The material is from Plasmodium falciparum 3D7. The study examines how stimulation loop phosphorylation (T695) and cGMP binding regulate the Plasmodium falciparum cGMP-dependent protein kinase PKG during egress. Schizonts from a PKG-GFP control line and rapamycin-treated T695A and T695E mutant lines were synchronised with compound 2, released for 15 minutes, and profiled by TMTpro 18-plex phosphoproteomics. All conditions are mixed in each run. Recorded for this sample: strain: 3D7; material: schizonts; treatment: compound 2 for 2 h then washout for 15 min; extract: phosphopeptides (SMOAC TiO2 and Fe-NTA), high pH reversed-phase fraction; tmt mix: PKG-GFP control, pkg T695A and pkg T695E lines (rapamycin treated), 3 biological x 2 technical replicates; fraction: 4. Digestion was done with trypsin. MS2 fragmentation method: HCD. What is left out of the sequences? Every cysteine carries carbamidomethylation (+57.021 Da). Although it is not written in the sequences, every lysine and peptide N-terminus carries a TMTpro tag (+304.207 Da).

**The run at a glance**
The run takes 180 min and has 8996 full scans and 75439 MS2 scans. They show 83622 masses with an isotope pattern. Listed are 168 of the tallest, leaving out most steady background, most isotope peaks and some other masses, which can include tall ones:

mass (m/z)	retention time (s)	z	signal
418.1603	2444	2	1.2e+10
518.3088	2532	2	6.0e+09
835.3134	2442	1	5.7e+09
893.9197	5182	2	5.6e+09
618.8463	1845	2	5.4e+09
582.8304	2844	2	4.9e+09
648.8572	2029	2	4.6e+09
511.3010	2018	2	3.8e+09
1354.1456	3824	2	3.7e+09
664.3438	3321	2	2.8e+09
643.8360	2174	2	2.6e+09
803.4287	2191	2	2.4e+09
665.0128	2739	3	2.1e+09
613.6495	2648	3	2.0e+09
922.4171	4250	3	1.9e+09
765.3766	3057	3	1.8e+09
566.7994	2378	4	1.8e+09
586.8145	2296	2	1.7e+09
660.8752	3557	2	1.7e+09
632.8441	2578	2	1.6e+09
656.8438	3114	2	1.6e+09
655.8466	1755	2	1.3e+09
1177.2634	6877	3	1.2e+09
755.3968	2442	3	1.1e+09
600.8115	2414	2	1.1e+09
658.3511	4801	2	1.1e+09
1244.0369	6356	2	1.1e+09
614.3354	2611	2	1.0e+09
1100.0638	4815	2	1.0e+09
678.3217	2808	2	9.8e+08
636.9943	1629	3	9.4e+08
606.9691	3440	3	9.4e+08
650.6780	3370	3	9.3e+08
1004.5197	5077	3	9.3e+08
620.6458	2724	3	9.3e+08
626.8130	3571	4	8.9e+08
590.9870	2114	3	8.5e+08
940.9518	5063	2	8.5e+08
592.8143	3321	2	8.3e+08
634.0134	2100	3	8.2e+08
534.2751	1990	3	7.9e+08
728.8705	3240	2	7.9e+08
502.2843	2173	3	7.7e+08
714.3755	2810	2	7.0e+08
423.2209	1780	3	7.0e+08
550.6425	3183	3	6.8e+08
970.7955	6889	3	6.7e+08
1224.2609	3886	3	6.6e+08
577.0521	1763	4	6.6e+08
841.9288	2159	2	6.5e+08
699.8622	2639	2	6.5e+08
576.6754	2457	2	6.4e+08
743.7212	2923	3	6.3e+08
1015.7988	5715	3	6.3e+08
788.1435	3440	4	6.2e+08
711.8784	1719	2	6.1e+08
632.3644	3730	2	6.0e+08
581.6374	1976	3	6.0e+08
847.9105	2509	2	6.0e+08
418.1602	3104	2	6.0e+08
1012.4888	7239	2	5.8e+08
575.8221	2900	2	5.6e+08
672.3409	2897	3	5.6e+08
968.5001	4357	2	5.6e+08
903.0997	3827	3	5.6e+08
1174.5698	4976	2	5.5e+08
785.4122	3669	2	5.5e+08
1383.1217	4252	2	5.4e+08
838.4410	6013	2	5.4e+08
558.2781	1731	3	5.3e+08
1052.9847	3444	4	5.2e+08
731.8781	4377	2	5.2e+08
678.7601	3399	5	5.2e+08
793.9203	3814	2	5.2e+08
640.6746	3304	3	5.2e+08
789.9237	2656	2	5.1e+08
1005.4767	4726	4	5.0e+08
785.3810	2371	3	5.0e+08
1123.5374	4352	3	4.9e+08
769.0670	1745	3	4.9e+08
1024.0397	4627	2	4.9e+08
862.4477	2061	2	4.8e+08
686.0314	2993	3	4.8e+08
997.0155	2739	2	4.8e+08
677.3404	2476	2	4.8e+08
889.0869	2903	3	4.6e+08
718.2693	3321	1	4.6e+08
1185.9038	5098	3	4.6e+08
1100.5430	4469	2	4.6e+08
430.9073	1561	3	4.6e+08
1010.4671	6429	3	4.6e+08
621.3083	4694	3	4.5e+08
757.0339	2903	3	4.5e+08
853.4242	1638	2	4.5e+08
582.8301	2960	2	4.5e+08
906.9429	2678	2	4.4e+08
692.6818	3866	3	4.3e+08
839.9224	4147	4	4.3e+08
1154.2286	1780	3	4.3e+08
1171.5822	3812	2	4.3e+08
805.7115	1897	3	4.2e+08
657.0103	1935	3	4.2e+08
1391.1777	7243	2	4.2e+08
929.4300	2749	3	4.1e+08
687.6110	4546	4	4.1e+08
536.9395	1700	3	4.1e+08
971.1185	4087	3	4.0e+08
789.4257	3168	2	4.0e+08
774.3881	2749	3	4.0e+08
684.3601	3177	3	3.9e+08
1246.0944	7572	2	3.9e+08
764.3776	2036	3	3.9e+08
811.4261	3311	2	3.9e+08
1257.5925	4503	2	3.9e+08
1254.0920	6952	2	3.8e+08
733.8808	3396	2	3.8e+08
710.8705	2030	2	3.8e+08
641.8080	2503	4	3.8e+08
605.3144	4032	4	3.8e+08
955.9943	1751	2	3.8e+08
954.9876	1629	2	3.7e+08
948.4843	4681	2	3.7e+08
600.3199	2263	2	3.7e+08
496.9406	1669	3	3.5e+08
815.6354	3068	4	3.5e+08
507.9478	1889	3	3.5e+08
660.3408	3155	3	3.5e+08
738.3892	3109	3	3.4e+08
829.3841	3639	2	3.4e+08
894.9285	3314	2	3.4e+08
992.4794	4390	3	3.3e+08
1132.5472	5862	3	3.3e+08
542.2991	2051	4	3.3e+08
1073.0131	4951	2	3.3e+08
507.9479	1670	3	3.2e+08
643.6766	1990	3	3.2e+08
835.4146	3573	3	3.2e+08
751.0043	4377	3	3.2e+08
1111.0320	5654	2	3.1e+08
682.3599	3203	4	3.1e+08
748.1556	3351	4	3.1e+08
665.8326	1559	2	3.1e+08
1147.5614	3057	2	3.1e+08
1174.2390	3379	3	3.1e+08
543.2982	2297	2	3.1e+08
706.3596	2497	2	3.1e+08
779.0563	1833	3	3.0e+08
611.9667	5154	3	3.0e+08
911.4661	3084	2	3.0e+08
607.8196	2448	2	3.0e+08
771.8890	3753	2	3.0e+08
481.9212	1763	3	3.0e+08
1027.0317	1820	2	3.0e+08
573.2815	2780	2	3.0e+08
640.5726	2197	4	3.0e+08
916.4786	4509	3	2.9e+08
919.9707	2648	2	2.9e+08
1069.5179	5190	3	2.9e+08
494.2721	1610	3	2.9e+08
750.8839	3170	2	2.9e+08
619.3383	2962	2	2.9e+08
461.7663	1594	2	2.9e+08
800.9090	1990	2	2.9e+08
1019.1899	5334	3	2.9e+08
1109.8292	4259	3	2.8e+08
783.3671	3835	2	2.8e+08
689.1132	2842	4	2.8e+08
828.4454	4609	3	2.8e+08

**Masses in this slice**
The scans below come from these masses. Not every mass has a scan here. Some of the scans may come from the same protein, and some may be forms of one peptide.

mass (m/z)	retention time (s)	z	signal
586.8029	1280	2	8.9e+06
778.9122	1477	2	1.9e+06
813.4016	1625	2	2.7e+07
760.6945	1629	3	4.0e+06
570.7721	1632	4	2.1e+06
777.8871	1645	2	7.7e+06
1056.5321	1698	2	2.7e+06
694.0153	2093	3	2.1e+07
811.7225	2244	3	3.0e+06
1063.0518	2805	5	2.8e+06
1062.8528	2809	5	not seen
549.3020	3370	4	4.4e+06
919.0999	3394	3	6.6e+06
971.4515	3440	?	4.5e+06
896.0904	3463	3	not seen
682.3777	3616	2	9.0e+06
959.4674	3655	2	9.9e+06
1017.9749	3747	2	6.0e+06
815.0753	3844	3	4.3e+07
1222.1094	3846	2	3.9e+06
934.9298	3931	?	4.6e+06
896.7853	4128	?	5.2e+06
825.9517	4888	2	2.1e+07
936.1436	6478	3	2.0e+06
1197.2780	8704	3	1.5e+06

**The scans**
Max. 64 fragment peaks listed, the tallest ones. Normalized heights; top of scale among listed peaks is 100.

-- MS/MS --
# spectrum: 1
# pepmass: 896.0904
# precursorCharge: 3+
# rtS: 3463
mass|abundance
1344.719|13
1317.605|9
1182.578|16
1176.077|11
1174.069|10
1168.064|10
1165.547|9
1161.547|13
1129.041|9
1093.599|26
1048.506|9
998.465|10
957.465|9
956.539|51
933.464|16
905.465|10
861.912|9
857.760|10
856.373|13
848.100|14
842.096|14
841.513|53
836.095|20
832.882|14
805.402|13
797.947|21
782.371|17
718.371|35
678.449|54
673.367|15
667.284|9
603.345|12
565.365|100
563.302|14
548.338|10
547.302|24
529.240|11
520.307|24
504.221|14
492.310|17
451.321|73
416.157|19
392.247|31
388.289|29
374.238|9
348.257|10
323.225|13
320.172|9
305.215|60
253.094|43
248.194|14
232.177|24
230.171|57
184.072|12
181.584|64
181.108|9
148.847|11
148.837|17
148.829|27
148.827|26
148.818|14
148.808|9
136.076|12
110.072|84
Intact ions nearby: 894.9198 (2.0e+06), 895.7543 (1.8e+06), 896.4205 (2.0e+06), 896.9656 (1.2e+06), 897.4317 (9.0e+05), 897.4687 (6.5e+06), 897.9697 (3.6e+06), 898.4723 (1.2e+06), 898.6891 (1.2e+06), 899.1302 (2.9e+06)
Interpreted peaks: y1 (451.321), y2 (565.365), y3 (678.449), y4 (841.513), y5 (956.539), y6 (1093.599), y6 2+ (547.302), b1 (392.247), b2 (520.307), b4 (782.371), y2-NH3 (548.338), b3-CH4SO (603.345), b4-CH4SO (718.371), a2 (492.310), int HD (253.094), int HDY (416.157), int IHDY (529.240), H immonium (110.072), Y immonium (136.076), cleaved tag (305.215)
Sequence: SQM[Oxidation]DS[Phospho]QNNSSIHDYINK at M+1
ID confidence: 70%
Not ruled out: SQM[Oxidation]DSQNNS[Phospho]SIHDYINK at M+1 (10%); SQM[Oxidation]DSQNNSS[Phospho]IHDYINK at M+1 (10%)
These differ only in where the modification sits.

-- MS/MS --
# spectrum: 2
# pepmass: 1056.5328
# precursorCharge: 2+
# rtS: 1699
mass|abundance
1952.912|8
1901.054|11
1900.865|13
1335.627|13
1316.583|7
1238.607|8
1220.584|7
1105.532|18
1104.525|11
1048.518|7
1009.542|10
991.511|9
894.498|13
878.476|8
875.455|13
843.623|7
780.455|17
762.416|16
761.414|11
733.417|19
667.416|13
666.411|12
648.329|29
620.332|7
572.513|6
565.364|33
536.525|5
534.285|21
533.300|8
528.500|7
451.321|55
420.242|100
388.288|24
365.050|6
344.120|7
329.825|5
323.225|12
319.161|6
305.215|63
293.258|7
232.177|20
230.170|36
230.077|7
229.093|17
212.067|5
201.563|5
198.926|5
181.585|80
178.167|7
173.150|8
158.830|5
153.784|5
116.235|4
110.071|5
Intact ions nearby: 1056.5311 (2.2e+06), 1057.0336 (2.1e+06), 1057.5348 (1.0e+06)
Interpreted peaks: y1 (451.321), y2 (565.364), y3 (666.411), y4 (780.455), y5 (894.498), b1 (420.242), b2 (534.285), b3 (648.329), b4 (761.414), b5 (875.455), b7 (1104.525), y6-NH3 (991.511), y8-NH3 (1220.584), a3 (620.332), a4 (733.417), int NND (344.120), cleaved tag (305.215)
Sequence: N[Deamidated]NNINNDNNNTNK
ID confidence: 98%

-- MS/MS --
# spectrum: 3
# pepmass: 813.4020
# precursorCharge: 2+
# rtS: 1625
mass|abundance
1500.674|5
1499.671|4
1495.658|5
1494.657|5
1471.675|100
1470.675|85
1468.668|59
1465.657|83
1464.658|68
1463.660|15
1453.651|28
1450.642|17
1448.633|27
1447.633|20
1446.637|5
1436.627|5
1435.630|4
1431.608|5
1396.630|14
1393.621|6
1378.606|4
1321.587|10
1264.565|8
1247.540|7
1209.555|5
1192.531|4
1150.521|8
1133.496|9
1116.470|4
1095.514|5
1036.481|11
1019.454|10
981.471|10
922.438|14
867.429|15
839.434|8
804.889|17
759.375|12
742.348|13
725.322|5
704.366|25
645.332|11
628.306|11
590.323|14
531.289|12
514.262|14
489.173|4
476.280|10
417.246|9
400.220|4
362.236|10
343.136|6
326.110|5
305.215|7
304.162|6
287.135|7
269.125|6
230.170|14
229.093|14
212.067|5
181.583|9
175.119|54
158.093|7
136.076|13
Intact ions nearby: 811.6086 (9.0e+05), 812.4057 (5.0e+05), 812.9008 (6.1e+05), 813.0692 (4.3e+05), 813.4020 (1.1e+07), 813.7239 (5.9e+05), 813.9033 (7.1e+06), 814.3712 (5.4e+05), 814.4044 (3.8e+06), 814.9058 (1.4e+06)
Interpreted peaks: y1 (175.119), y2 (304.162), y3 (417.246), y4 (531.289), y5 (645.332), y6 (759.375), y7 (922.438), y8 (1036.481), y9 (1150.521), y10 (1264.565), b1 (362.236), b2 (476.280), b3 (590.323), b4 (704.366), b5 (867.429), b6 (981.471), b7 (1095.514), b8 (1209.555), y1-NH3 (158.093), y2-NH3 (287.135), y3-NH3 (400.220), y4-NH3 (514.262), y5-NH3 (628.306), y6-NH3 (742.348), y8-NH3 (1019.454), y9-NH3 (1133.496), y10-NH3 (1247.540), b8-NH3 (1192.531), a5 (839.434), parent-NH3 2+ (804.889), int NNN (343.136), Y immonium (136.076), cleaved tag (305.215)
Sequence: GNNNYNNNLER
ID confidence: 99%

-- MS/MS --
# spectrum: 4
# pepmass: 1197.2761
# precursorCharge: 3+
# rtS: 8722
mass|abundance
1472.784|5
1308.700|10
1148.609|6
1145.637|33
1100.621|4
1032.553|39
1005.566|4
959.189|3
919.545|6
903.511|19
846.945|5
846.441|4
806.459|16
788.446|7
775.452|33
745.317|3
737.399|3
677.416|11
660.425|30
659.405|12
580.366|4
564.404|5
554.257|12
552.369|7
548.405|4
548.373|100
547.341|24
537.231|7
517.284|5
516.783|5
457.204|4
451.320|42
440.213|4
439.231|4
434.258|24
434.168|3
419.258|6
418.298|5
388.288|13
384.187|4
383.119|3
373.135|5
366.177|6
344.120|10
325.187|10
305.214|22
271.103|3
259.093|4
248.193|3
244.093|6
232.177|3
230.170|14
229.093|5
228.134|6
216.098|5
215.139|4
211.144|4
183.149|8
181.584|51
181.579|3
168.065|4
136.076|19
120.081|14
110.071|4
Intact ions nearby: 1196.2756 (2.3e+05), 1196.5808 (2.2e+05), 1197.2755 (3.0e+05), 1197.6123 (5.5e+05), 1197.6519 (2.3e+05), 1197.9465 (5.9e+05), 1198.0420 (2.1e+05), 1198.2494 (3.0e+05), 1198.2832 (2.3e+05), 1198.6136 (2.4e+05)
Interpreted peaks: y1 (451.320), y2 (548.373), y3 (677.416), y4 (806.459), y5 (919.545), y7 (1148.609), y10 (1472.784), b1 (434.258), b2 (547.341), b3 (660.425), b4 (775.452), b5 (903.511), b6 (1032.553), b7 (1145.637), b8 (1308.700), y3-H2O (659.405), y4-H2O (788.446), int PL-CO (183.149), int PL (211.144), int LT (215.139), int TN (216.098), int NL (228.134), int NN (229.093), int DQ (244.093), int EE (259.093), int NPL (325.187), int NND (344.120), int DQE (373.135), int NPLN (439.231), int LNND (457.204), int PLNND (554.257), Y immonium (136.076), cleaved tag (305.214)
Sequence: EIIDQELYSS[Phospho]NLLTNPLNNDIEEPK
ID confidence: 50%
Not ruled out: EIIDQELYS[Phospho]SNLLTNPLNNDIEEPK (45%)
These differ only in where the modification sits.

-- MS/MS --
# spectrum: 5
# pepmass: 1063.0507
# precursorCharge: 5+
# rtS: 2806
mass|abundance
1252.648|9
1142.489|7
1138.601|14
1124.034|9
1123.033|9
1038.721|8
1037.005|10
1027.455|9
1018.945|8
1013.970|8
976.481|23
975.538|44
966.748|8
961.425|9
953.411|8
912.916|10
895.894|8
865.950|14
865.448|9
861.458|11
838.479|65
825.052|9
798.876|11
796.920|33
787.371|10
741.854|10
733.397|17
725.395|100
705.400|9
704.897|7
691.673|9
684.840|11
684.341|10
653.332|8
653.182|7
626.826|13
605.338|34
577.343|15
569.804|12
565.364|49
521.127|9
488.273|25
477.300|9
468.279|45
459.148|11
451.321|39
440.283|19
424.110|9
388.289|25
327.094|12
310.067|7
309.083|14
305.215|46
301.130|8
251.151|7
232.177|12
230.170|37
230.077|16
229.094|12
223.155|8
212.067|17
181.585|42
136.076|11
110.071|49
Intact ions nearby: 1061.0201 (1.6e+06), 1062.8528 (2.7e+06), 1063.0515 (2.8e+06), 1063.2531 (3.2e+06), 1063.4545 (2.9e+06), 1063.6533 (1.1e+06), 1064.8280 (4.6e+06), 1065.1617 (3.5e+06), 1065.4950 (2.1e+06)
Interpreted peaks: y1 (451.321), y2 (565.364), y3 (725.395), y4 (838.479), y5 (975.538), y5 2+ (488.273), y6 (1138.601), y6 2+ (569.804), y7 (1252.648), y7 2+ (626.826), y8 2+ (684.341), y9 2+ (741.854), y10 2+ (798.876), y12 2+ (912.916), y14 2+ (1027.455), b1 (468.279), b2 (605.338), b3 (733.397), b4 (861.458), b5 (976.481), b6 2+ (704.897), y13-NH3 2+ (961.425), y14-NH3 2+ (1018.945), b8-H3PO4 2+ (796.920), b9-H3PO4 2+ (865.448), b12-H3PO4 2+ (1037.005), b14-H3PO4 2+ (1123.033), a1 (440.283), a2 (577.343), a3 (705.400), int HL-CO (223.155), int NN (229.094), int ND (230.077), int HL (251.151), int YH (301.130), int NNDD (459.148), H immonium (110.071), Y immonium (136.076), cleaved tag (305.215), y8 2+ isotope (684.840), b9-H3PO4 2+ isotope (865.950)
Sequence: YHQQDKS[Phospho]DHNNDGDNNNDDNNNDNNNNDDNYHLCNK at M+1
ID confidence: 40%
Not ruled out: YHQQDKS[Phospho]DHNNDGDNNNDDNNN[Deamidated]DNNNNDDNYHLCNK (10%); YHQQDKS[Phospho]DHNNDGDNNNDDN[Deamidated]NNDNNNNDDNYHLCNK (5%); YHQQDKS[Phospho]DHNNDGDNNN[Deamidated]DDNNNDNNNNDDNYHLCNK (5%)
The 1 Da shift has two readings: isotope or deamidation.

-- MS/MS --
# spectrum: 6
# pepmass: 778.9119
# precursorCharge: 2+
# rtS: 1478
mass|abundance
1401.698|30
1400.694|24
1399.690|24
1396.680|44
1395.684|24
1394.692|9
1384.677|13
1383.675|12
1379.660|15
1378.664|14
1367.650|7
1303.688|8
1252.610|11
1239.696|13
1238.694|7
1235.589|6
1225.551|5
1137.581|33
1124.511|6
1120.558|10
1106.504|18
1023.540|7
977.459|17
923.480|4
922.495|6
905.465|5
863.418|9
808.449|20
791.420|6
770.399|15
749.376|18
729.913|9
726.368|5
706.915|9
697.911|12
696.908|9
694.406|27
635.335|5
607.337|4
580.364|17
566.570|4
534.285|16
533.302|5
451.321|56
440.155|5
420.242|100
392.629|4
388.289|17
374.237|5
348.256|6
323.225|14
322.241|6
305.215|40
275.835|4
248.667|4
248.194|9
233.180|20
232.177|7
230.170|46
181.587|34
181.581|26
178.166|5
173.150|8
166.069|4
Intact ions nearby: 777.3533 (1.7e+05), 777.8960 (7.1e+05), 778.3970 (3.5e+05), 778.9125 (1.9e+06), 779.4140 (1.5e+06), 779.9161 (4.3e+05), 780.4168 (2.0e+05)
Interpreted peaks: y1 (451.321), y2 (580.364), y7 (1023.540), y8 (1137.581), b1 (420.242), b2 (534.285), b7 (977.459), b8 (1106.504), y8-NH3 (1120.558), parent-NH3 2+ (770.399), cleaved tag (305.215)
Sequence: DNQGNSGEK
ID confidence: 30%

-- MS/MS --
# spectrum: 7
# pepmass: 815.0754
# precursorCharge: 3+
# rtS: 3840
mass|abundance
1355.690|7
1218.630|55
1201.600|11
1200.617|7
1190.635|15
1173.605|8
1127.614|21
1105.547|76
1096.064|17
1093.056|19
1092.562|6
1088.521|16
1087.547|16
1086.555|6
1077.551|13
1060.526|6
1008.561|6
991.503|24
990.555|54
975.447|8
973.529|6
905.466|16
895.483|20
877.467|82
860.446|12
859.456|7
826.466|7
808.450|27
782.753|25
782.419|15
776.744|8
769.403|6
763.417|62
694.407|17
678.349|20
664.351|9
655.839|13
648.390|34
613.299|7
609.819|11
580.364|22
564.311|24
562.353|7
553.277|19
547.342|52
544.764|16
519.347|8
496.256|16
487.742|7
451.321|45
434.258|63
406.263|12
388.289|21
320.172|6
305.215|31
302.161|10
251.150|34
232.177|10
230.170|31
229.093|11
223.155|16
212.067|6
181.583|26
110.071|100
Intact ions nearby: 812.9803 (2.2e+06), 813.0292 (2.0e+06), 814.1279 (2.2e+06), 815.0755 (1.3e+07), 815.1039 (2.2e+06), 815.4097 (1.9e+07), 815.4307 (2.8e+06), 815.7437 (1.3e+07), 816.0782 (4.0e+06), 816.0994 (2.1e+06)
Interpreted peaks: y1 (451.321), y2 (580.364), y3 (694.407), y4 (808.450), y5 (975.447), y7 2+ (613.299), b1 (434.258), b2 (547.342), b3 (648.390), b4 (763.417), b5 (877.467), b6 (991.503), b7 (1105.547), b8 (1218.630), b9 (1355.690), b9 2+ (678.349), y2-H2O (562.353), y6-H3PO4 (990.555), y7-H3PO4 (1127.614), y7-H3PO4 2+ (564.311), b5-H2O (859.456), b8-H2O (1200.617), b8-NH3 (1201.600), b11-H3PO4 2+ (769.403), a1 (406.263), a2 (519.347), a7 (1077.551), a8 (1190.635), parent-H3PO4 3+ (782.419), int LH-CO (223.155), int NN (229.093), int LH (251.150), H immonium (110.071), cleaved tag (305.215), parent-H3PO4 3+ isotope (782.753)
Sequence: EITDNNNLHLS[Phospho]NNEK
ID confidence: 99%

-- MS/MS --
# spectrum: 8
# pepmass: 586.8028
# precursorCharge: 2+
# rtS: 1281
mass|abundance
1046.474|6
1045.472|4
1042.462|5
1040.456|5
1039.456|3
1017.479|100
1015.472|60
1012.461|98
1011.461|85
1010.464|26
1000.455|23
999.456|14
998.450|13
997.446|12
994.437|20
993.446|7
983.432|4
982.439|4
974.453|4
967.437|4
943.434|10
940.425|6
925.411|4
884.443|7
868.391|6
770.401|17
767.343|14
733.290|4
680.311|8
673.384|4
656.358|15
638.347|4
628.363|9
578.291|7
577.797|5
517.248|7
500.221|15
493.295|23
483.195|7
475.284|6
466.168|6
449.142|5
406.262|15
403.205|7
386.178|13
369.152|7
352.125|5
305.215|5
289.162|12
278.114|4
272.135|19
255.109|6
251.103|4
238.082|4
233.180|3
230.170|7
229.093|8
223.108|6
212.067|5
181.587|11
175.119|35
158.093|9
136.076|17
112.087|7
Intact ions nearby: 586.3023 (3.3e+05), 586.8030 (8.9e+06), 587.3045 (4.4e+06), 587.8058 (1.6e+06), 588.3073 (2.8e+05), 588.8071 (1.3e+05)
Interpreted peaks: y1 (175.119), y2 (289.162), y3 (403.205), y4 (517.248), y5 (680.311), y6 (767.343), b1 (406.262), b2 (493.295), b3 (656.358), b4 (770.401), b5 (884.443), y1-NH3 (158.093), y2-NH3 (272.135), y3-NH3 (386.178), y4-NH3 (500.221), b2-H2O (475.284), b3-H2O (638.347), a3 (628.363), parent-H2O 2+ (577.797), parent-NH3 2+ (578.291), R-NH3 immonium (112.087), Y immonium (136.076), cleaved tag (305.215)
Sequence: TSYNNNR
ID confidence: 99%

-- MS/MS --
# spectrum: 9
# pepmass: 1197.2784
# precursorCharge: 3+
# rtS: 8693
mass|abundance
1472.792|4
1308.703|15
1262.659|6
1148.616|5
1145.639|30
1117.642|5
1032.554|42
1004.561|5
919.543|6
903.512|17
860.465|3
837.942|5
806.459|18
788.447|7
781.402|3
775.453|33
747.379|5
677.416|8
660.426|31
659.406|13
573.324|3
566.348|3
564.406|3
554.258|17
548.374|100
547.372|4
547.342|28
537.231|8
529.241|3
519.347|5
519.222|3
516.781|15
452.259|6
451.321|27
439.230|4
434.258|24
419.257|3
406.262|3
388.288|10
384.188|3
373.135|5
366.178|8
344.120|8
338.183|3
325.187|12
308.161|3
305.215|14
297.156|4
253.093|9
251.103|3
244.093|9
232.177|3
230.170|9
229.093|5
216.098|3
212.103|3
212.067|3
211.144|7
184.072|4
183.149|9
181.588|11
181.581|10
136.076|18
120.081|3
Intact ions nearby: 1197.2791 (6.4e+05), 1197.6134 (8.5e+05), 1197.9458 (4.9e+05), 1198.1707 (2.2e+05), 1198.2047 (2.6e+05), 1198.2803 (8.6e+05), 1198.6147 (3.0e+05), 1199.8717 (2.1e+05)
Interpreted peaks: y1 (451.321), y2 (548.374), y3 (677.416), y4 (806.459), y5 (919.543), y7 (1148.616), y8 (1262.659), y10 (1472.792), b1 (434.258), b2 (547.342), b3 (660.426), b4 (775.453), b5 (903.512), b6 (1032.554), b7 (1145.639), b8 (1308.703), y3-H2O (659.406), y4-H2O (788.447), a1 (406.262), a2 (519.347), a6 (1004.561), a7 (1117.642), int PL-CO (183.149), int PL (211.144), int NP (212.103), int TN (216.098), int NN (229.093), int DQ (244.093), int YS (251.103), int NPL (325.187), int NND (344.120), int DQE (373.135), int NPLN (439.230), int PLNND (554.258), Y immonium (136.076), cleaved tag (305.215)
Sequence: EIIDQELYSS[Phospho]NLLTNPLNNDIEEPK
ID confidence: 45%
Not ruled out: EIIDQELYS[Phospho]SNLLTNPLNNDIEEPK (30%); EIIDQELYSSNLLT[Phospho]NPLNNDIEEPK (25%)
These differ only in where the modification sits.

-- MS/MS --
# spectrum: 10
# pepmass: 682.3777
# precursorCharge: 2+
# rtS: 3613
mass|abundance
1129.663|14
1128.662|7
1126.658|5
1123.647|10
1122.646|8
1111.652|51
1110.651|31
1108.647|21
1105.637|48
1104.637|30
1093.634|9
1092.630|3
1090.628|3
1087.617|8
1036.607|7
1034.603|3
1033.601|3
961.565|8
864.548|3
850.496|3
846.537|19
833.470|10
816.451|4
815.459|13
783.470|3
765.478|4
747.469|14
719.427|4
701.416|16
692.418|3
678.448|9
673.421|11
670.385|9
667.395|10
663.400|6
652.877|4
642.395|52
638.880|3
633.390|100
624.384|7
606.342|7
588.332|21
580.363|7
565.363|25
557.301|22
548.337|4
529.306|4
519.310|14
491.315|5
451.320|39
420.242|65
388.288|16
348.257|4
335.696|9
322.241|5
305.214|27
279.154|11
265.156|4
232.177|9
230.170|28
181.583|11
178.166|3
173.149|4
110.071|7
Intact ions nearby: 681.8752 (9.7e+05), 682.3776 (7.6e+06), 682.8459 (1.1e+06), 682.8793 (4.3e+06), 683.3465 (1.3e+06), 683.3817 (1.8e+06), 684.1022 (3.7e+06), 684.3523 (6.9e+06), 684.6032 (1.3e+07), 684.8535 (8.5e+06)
Interpreted peaks: nothing assigned
Sequence: no confident match

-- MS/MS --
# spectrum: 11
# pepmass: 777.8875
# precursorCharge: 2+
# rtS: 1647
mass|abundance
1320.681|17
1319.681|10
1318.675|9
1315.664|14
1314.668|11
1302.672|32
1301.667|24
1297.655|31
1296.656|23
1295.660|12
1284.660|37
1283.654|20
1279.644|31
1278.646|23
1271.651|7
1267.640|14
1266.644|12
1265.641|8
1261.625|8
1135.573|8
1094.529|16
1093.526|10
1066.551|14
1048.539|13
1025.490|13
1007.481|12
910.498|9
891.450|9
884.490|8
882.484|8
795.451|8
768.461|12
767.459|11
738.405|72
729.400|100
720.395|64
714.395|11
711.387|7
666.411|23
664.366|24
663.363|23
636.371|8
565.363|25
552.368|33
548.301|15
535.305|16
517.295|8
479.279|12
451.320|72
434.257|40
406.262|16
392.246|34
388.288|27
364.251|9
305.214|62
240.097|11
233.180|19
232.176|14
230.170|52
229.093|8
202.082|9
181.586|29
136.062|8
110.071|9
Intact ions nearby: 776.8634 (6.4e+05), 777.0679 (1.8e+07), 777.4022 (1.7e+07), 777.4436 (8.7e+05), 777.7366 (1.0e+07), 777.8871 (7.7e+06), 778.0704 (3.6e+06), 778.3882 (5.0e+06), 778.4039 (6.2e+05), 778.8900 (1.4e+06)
Interpreted peaks: y1 (451.320), y2 (565.363), y3 (666.411), y4 (795.451), b1 (392.246), b2 (479.279), b3-H3PO4 (548.301), a1 (364.251), cleaved tag (305.214)
Sequence: SSS[Phospho]NETNK
ID confidence: 85%
Probable second peptide in the scan: ETQNNSNVQQDSQTK (3+), giving b2 (535.305), y2 (552.368), b3 (663.363), y4 (767.459), y5 (882.484), b5 (891.450)

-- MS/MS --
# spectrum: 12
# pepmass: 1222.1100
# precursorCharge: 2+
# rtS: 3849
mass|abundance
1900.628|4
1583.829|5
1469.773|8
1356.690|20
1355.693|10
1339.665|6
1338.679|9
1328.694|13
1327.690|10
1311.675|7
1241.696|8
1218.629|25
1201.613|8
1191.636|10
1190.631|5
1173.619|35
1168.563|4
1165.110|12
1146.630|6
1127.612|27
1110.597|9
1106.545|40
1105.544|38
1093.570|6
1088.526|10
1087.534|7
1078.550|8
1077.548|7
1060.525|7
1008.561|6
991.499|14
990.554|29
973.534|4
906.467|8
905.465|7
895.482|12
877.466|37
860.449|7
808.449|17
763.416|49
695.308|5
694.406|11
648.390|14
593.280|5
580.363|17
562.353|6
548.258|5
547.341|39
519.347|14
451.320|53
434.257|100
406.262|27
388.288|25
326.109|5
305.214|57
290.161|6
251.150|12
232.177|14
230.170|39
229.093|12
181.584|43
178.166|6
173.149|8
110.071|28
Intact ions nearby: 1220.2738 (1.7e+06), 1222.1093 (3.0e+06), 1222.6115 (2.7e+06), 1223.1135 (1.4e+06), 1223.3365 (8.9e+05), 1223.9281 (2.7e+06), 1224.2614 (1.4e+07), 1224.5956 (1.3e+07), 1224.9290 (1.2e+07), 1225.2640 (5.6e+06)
Same neutral mass as scan 7, at another charge and at about the same time. Shared peaks include that scan's b6, b7, b8, b9, y1, y2, y3 and y4.
Interpreted peaks: y1 (451.320), y2 (580.363), y3 (694.406), y4 (808.449), y6 (1088.526), y8 (1338.679), b1 (434.257), b2 (547.341), b3 (648.390), b4 (763.416), b5 (877.466), b6 (991.499), b7 (1105.544), b8 (1218.629), b9 (1355.693), y2-H2O (562.353), y6-H3PO4 (990.554), y7-H3PO4 (1127.612), b7-H2O (1087.534), b8-NH3 (1201.613), a1 (406.262), a2 (519.347), a7 (1077.548), a8 (1190.631), a9 (1327.690), int NN (229.093), int LH (251.150), H immonium (110.071), cleaved tag (305.214), a7 isotope (1078.550), b7 isotope (1106.545), a9 isotope (1328.694)
Sequence: EITDNNNLHLS[Phospho]NNEK
ID confidence: 99%

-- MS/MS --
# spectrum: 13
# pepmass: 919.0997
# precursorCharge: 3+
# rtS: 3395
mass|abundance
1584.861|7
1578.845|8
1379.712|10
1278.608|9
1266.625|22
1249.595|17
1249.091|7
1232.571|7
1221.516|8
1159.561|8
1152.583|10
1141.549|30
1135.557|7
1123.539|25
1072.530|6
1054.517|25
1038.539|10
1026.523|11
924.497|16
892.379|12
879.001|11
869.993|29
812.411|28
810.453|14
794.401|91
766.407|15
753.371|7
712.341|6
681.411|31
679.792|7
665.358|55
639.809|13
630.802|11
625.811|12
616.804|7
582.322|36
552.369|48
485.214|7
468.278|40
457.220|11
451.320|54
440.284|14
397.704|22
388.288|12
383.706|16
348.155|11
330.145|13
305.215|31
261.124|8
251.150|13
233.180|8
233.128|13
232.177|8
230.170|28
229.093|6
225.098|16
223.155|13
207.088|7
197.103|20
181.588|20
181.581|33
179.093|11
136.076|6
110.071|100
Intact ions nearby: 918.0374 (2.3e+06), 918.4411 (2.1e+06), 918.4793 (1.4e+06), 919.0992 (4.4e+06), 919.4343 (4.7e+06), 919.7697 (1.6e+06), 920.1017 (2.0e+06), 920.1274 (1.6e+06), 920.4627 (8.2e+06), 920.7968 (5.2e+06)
Interpreted peaks: y1 (451.320), y2 (552.369), y3 (681.411), y4 (810.453), y5 (924.497), y6 (1038.539), y7 (1152.583), y8 (1266.625), y9 (1379.712), b1 (468.278), b2 (582.322), b4 (892.379), y7-NH3 (1135.557), y8-NH3 (1249.595), b3-H3PO4 (665.358), b4-H3PO4 (794.401), b6-H3PO4 (1054.517), b7-H3PO4 (1141.549), b7-H2O (1221.516), b8-H3PO4 (1278.608), b8-H3PO4 2+ (639.809), b8-H2O 2+ (679.792), b10-H3PO4 2+ (753.371), a1 (440.284), int SH-CO (197.103), int SH-H2O (207.088), int HL-CO (223.155), int SH (225.098), int NN (229.093), int PY-CO (233.128), int HL (251.150), int PY (261.124), int PYS-H2O (330.145), int PYS (348.155), int PYSH (485.214), int PYSHLN (712.341), H immonium (110.071), Y immonium (136.076), cleaved tag (305.215)
Sequence: YNT[Phospho]EPYSHLNNNNEETK
ID confidence: 98%

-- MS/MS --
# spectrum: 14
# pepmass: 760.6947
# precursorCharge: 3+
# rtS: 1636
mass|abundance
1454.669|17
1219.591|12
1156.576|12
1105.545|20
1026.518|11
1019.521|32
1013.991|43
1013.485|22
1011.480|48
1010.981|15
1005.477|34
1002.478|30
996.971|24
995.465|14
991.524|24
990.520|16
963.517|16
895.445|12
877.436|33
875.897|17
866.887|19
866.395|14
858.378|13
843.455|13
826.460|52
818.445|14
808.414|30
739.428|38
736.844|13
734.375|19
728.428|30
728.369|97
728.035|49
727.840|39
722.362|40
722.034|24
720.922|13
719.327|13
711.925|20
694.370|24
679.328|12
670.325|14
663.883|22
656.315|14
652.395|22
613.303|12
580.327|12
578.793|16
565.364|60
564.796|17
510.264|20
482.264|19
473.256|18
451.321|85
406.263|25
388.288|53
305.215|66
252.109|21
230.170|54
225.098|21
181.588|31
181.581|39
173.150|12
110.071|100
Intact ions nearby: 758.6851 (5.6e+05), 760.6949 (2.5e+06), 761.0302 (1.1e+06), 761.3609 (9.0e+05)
Interpreted peaks: y1 (451.321), y2 (565.364), y3 (728.428), y4 (843.455), b4 (818.445), b6 (1019.521), b6 2+ (510.264), b7 (1156.576), b7 2+ (578.793), y6-H3PO4 (1026.518), b8-H3PO4 2+ (613.303), b9-H3PO4 2+ (670.325), b10-H3PO4 (1454.669), b10-H3PO4 2+ (727.840), b12-H3PO4 2+ (866.395), a6 (991.524), parent-H3PO4 3+ (728.035), H immonium (110.071), cleaved tag (305.215), parent-H3PO4 3+ isotope (728.369)
Sequence: RENNSNHS[Phospho]NDYNK
ID confidence: 99%

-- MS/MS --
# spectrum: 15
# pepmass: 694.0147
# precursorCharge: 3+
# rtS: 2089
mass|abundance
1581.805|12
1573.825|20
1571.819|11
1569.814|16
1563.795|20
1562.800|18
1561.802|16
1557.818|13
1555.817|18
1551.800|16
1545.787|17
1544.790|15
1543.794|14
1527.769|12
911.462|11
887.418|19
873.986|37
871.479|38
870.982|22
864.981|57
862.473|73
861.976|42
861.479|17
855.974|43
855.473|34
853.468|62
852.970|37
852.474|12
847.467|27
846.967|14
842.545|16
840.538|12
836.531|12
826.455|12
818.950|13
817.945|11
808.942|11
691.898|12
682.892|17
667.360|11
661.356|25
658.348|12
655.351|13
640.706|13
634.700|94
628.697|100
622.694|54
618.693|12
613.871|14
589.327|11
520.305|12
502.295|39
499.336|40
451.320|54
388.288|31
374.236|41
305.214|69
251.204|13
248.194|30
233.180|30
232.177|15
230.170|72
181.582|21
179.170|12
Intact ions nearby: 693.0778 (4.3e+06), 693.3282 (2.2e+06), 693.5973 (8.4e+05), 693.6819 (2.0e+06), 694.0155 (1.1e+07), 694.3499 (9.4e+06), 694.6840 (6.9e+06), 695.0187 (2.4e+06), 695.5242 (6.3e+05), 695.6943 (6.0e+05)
Interpreted peaks: y1 (451.320), y3 2+ (499.336), y5 2+ (613.871), y7-H3PO4 2+ (691.898), b2-H3PO4 (502.295), b3-H3PO4 (589.327), parent-H3PO4 3+ (661.356), cleaved tag (305.214)
Sequence: S[Phospho]QSS[Phospho]NDNKK
ID confidence: 70%
Not ruled out: SQS[Phospho]S[Phospho]NDNKK (15%)
These differ only in where the modification sits.

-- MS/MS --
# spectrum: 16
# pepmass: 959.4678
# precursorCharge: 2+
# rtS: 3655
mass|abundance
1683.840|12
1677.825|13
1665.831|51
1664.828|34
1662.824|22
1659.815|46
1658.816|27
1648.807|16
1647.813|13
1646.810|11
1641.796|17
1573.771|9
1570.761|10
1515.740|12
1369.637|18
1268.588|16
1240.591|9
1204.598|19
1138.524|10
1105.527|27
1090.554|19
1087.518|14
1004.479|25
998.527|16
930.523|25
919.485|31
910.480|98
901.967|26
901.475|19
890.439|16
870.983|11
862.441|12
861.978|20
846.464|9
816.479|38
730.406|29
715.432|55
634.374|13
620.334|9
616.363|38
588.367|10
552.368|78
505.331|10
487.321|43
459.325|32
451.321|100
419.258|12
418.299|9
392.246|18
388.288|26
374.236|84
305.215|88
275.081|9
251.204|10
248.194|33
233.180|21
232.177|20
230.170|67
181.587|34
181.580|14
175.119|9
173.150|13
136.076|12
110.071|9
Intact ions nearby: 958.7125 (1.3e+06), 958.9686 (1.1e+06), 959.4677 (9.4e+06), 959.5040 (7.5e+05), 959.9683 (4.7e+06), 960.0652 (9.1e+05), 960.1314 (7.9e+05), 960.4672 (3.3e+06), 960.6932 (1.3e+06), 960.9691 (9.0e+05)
Interpreted peaks: y1 (451.321), y2 (552.368), y3 (715.432), y4 (816.479), y5 (930.523), y6 (1090.554), y7 (1204.598), b2-H3PO4 (487.321), b3-H3PO4 (616.363), b4-H3PO4 (730.406), b5-H3PO4 (890.439), b6-H3PO4 (1004.479), b7-H3PO4 (1105.527), b8-H3PO4 (1268.588), b9-H3PO4 (1369.637), parent-H3PO4 2+ (910.480), Y immonium (136.076), cleaved tag (305.215)
Sequence: S[Phospho]LENCNTYTK
ID confidence: 99%

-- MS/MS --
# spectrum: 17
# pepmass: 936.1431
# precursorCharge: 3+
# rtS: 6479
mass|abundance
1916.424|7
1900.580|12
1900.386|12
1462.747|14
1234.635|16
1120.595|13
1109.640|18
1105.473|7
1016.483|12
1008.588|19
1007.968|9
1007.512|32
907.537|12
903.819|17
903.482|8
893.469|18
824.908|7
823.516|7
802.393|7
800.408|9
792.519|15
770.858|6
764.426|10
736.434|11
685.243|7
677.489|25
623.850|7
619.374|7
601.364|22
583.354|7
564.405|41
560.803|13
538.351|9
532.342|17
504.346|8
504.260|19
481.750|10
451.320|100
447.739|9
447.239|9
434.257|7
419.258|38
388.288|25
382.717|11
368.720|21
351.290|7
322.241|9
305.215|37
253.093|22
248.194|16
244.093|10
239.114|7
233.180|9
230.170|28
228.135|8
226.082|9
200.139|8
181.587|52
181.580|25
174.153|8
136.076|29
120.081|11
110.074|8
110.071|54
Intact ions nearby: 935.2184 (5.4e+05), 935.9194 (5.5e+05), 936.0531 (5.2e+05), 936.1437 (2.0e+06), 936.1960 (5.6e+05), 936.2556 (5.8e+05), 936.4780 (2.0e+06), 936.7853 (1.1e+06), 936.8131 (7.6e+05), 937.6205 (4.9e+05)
Interpreted peaks: y1 (451.320), y2 (564.405), y3 (677.489), y4 (792.519), y5 (907.537), y6 (1008.588), y7 (1109.640), y8 2+ (623.850), b1 (419.258), b2 (532.342), b14 2+ (1007.968), b3-H3PO4 (601.364), b4-H3PO4 (764.426), b5-H3PO4 (893.469), b6-H3PO4 (1007.512), b7-H3PO4 (1120.595), b8-H3PO4 (1234.635), b10-H3PO4 (1462.747), b11-H3PO4 2+ (800.408), b15-H3PO4 2+ (1016.483), a2 (504.346), parent-H3PO4 3+ (903.482), int NL-CO (200.139), int EN-H2O (226.082), int NL (228.135), int HT (239.114), int EN (244.093), int DH (253.093), H immonium (110.071), Y immonium (136.076), cleaved tag (305.215), parent-H3PO4 3+ isotope (903.819)
Sequence: NIS[Phospho]YENLNIDHTTDDLLK
ID confidence: 99%

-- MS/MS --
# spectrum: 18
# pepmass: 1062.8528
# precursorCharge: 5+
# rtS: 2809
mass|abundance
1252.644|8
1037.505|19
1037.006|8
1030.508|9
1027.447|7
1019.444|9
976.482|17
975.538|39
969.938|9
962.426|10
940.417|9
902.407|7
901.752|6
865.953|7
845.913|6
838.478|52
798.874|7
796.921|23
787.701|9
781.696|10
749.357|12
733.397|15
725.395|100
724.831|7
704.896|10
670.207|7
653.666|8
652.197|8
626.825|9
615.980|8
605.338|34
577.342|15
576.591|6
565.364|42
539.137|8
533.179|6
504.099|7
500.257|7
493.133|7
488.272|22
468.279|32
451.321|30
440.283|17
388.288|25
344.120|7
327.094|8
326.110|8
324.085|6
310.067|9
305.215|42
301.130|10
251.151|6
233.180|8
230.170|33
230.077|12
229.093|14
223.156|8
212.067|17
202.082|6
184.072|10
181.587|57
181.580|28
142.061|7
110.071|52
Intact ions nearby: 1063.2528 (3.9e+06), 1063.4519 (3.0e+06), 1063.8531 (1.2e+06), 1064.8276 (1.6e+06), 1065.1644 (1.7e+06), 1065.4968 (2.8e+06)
Interpreted peaks: y1 (451.321), y2 (565.364), y3 (725.395), y4 (838.478), y5 (975.538), y5 2+ (488.272), y7 (1252.644), y7 2+ (626.825), y10 2+ (798.874), y13 2+ (969.938), y14 2+ (1027.447), b1 (468.279), b2 (605.338), b3 (733.397), b5 (976.482), b6 2+ (704.896), b8 2+ (845.913), b8-H3PO4 2+ (796.921), b12-H3PO4 2+ (1037.006), a1 (440.283), a2 (577.342), int ND-CO (202.082), int HL-CO (223.156), int NN (229.093), int ND (230.077), int HL (251.151), int YH (301.130), int NND (344.120), H immonium (110.071), cleaved tag (305.215), b12-H3PO4 2+ isotope (1037.505)
Sequence: YHQQDKS[Phospho]DHNNDGDNNNDDNNNDNNNNDDNYHLCNK
ID confidence: 90%

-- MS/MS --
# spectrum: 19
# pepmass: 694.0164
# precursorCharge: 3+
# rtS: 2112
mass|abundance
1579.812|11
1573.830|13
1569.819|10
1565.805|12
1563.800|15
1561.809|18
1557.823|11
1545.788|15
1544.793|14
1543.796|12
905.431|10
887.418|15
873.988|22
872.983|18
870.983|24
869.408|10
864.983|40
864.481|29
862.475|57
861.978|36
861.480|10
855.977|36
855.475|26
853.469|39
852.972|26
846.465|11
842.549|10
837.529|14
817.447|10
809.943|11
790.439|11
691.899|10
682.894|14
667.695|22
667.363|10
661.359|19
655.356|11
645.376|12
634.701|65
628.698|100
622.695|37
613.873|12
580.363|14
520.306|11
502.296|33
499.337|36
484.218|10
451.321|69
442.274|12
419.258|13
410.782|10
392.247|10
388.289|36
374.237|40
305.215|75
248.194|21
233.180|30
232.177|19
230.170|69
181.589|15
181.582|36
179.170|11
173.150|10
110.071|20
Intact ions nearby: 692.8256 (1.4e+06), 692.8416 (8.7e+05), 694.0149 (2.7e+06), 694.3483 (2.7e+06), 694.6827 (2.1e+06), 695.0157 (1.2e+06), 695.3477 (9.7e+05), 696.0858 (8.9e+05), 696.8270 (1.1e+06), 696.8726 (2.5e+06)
Interpreted peaks: y1 (451.321), y3 2+ (499.337), y5 2+ (613.873), b1 (392.247), b2 (520.306), b2-H2O (502.296), parent-H3PO4 3+ (661.359), cleaved tag (305.215)
Sequence: SQS[Phospho]S[Phospho]NDNKK
ID confidence: 80%
Not ruled out: S[Phospho]QS[Phospho]SNDNKK (5%)
These differ only in where the modification sits.

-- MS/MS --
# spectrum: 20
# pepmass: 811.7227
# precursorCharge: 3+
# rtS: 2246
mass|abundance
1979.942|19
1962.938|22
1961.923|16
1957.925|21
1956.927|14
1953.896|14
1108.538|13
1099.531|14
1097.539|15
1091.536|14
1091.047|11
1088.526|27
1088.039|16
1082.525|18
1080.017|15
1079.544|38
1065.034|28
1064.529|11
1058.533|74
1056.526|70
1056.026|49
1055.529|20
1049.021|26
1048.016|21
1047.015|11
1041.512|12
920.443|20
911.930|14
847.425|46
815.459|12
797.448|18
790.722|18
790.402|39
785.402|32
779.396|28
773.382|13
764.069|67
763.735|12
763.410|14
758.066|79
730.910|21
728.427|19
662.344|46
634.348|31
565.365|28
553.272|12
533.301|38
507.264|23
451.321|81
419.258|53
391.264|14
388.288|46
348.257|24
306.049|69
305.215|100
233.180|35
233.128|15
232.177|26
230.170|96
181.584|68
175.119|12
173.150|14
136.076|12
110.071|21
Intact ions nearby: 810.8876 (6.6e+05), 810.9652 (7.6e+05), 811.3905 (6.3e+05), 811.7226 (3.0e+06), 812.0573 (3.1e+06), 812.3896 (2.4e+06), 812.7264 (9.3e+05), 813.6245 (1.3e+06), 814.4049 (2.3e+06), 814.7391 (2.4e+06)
Interpreted peaks: y1 (451.321), y2 (565.365), y3 (728.427), b1 (419.258), b2 (533.301), b3 (662.344), b4 (790.402), b5 (847.425), y4-H3PO4 (797.448), b4-NH3 (773.382), a1 (391.264), a3 (634.348), Y immonium (136.076), cleaved tag (305.215)
Sequence: NNEQGPYM[Oxidation]QRS[Phospho]YNK
ID confidence: 70%
Not ruled out: NNEQGPY[Phospho]M[Oxidation]QRSYNK (25%)
These differ only in where the modification sits.

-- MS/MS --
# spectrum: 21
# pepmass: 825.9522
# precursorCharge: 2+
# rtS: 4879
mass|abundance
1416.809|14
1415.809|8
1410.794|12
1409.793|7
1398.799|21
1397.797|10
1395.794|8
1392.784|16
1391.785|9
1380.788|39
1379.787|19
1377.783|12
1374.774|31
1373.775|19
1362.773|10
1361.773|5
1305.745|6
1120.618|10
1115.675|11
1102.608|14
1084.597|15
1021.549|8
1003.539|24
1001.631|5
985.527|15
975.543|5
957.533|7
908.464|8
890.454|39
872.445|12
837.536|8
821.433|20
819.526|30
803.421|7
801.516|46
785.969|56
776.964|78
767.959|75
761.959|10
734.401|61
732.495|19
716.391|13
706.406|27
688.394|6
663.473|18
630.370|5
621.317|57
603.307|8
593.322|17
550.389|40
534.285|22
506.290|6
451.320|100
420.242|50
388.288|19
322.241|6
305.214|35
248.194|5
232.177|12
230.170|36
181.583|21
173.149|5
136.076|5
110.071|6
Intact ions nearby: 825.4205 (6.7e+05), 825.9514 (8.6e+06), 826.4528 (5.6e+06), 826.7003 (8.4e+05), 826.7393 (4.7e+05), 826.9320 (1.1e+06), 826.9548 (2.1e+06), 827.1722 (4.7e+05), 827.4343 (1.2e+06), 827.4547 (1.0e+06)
Interpreted peaks: y1 (451.320), y2 (550.389), y3 (663.473), b1 (420.242), b2 (534.285), b3 (621.317), b4 (734.401), b5 (821.433), y4-H3PO4 (732.495), y5-H3PO4 (819.526), b3-H2O (603.307), b4-H2O (716.391), b5-H2O (803.421), b6-H3PO4 (890.454), b7-H3PO4 (1003.539), b8-H3PO4 (1102.608), a2 (506.290), a3 (593.322), a4 (706.406), parent-H3PO4 2+ (776.964), cleaved tag (305.214)
Sequence: DNSISS[Phospho]IVK
ID confidence: 99%

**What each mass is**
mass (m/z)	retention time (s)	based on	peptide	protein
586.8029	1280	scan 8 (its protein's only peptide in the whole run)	TSYNNNR	FACT complex subunit SSRP1 (Q8IL56) (rests on one peptide)
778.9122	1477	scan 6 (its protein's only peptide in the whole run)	DNQGNSGEK (only a guess)	EMP1 protein (A0A5P1A0A9), if the peptide is right (rests on one peptide)
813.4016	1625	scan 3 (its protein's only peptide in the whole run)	GNNNYNNNLER	Duffy binding-like merozoite surface protein (Q8IJ52) (rests on one peptide)
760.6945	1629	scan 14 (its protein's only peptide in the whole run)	RENNSNHS[Phospho]NDYNK	Maf-like protein, putative (Q8IEH6) (rests on one peptide)
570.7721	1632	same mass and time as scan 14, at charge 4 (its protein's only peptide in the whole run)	RENNSNHS[Phospho]NDYNK	Maf-like protein, putative (Q8IEH6) (rests on one peptide)
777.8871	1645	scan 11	SSS[Phospho]NETNK	RNA-binding protein, putative (C0H5J5)
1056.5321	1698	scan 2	N[Deamidated]NNINNDNNNTNK	AP2 domain transcription factor, putative (C6KSY0)
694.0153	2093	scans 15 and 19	SQS[Phospho]S[Phospho]NDNKK (site uncertain)	RNA-binding protein, putative (C0H5J5)
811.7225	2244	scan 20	NNEQGPYM[Oxidation]QRS[Phospho]YNK (site uncertain)	RNA-binding protein, putative (C0H5J5)
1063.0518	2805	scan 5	YHQQDKS[Phospho]DHNNDGDNNNDDNNNDNNNNDDNYHLCNK at M+1 (only a guess)	AP2 domain transcription factor, putative (C6KSY0), if the peptide is right
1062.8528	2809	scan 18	YHQQDKS[Phospho]DHNNDGDNNNDDNNNDNNNNDDNYHLCNK	AP2 domain transcription factor, putative (C6KSY0)
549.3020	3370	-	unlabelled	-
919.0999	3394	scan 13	YNT[Phospho]EPYSHLNNNNEETK	AP2 domain transcription factor, putative (C6KSY0)
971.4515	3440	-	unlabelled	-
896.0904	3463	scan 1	SQM[Oxidation]DS[Phospho]QNNSSIHDYINK at M+1 (site uncertain)	AP2 domain transcription factor, putative (C6KSY0)
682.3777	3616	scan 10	unlabelled	-
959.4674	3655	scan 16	S[Phospho]LENCNTYTK	AP2 domain transcription factor, putative (C6KSY0)
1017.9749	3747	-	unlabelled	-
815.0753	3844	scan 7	EITDNNNLHLS[Phospho]NNEK	AP2 domain transcription factor, putative (C6KSY0)
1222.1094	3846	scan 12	EITDNNNLHLS[Phospho]NNEK	AP2 domain transcription factor, putative (C6KSY0)
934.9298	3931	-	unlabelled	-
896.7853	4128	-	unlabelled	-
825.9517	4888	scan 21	DNSISS[Phospho]IVK	AP2 domain transcription factor, putative (C6KSY0)
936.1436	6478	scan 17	NIS[Phospho]YENLNIDHTTDDLLK	AP2 domain transcription factor, putative (C6KSY0)
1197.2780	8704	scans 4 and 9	EIIDQELYSS[Phospho]NLLTNPLNNDIEEPK (site uncertain)	AP2 domain transcription factor, putative (C6KSY0)

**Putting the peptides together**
- Scans 1, 2, 4, 7, 9, 12, 13, 16, 17, 18 and 21: 9 peptides of AP2 domain transcription factor, putative (PF3D7_0613800, C6KSY0). These scans cover residues 3282-3294, 3488-3504, 3556-3608, 3646-3655, 3737-3745, 3778-3802, 3954-3968 and 3972-3989 of its 4109 residues. Scan 5 may belong here too.
- Scans 11, 15, 19 and 20: 3 peptides of RNA-binding protein, putative (PF3D7_1360900.1, C0H5J5). These scans cover residues 107-115, 193-200 and 368-381 of its 389 residues.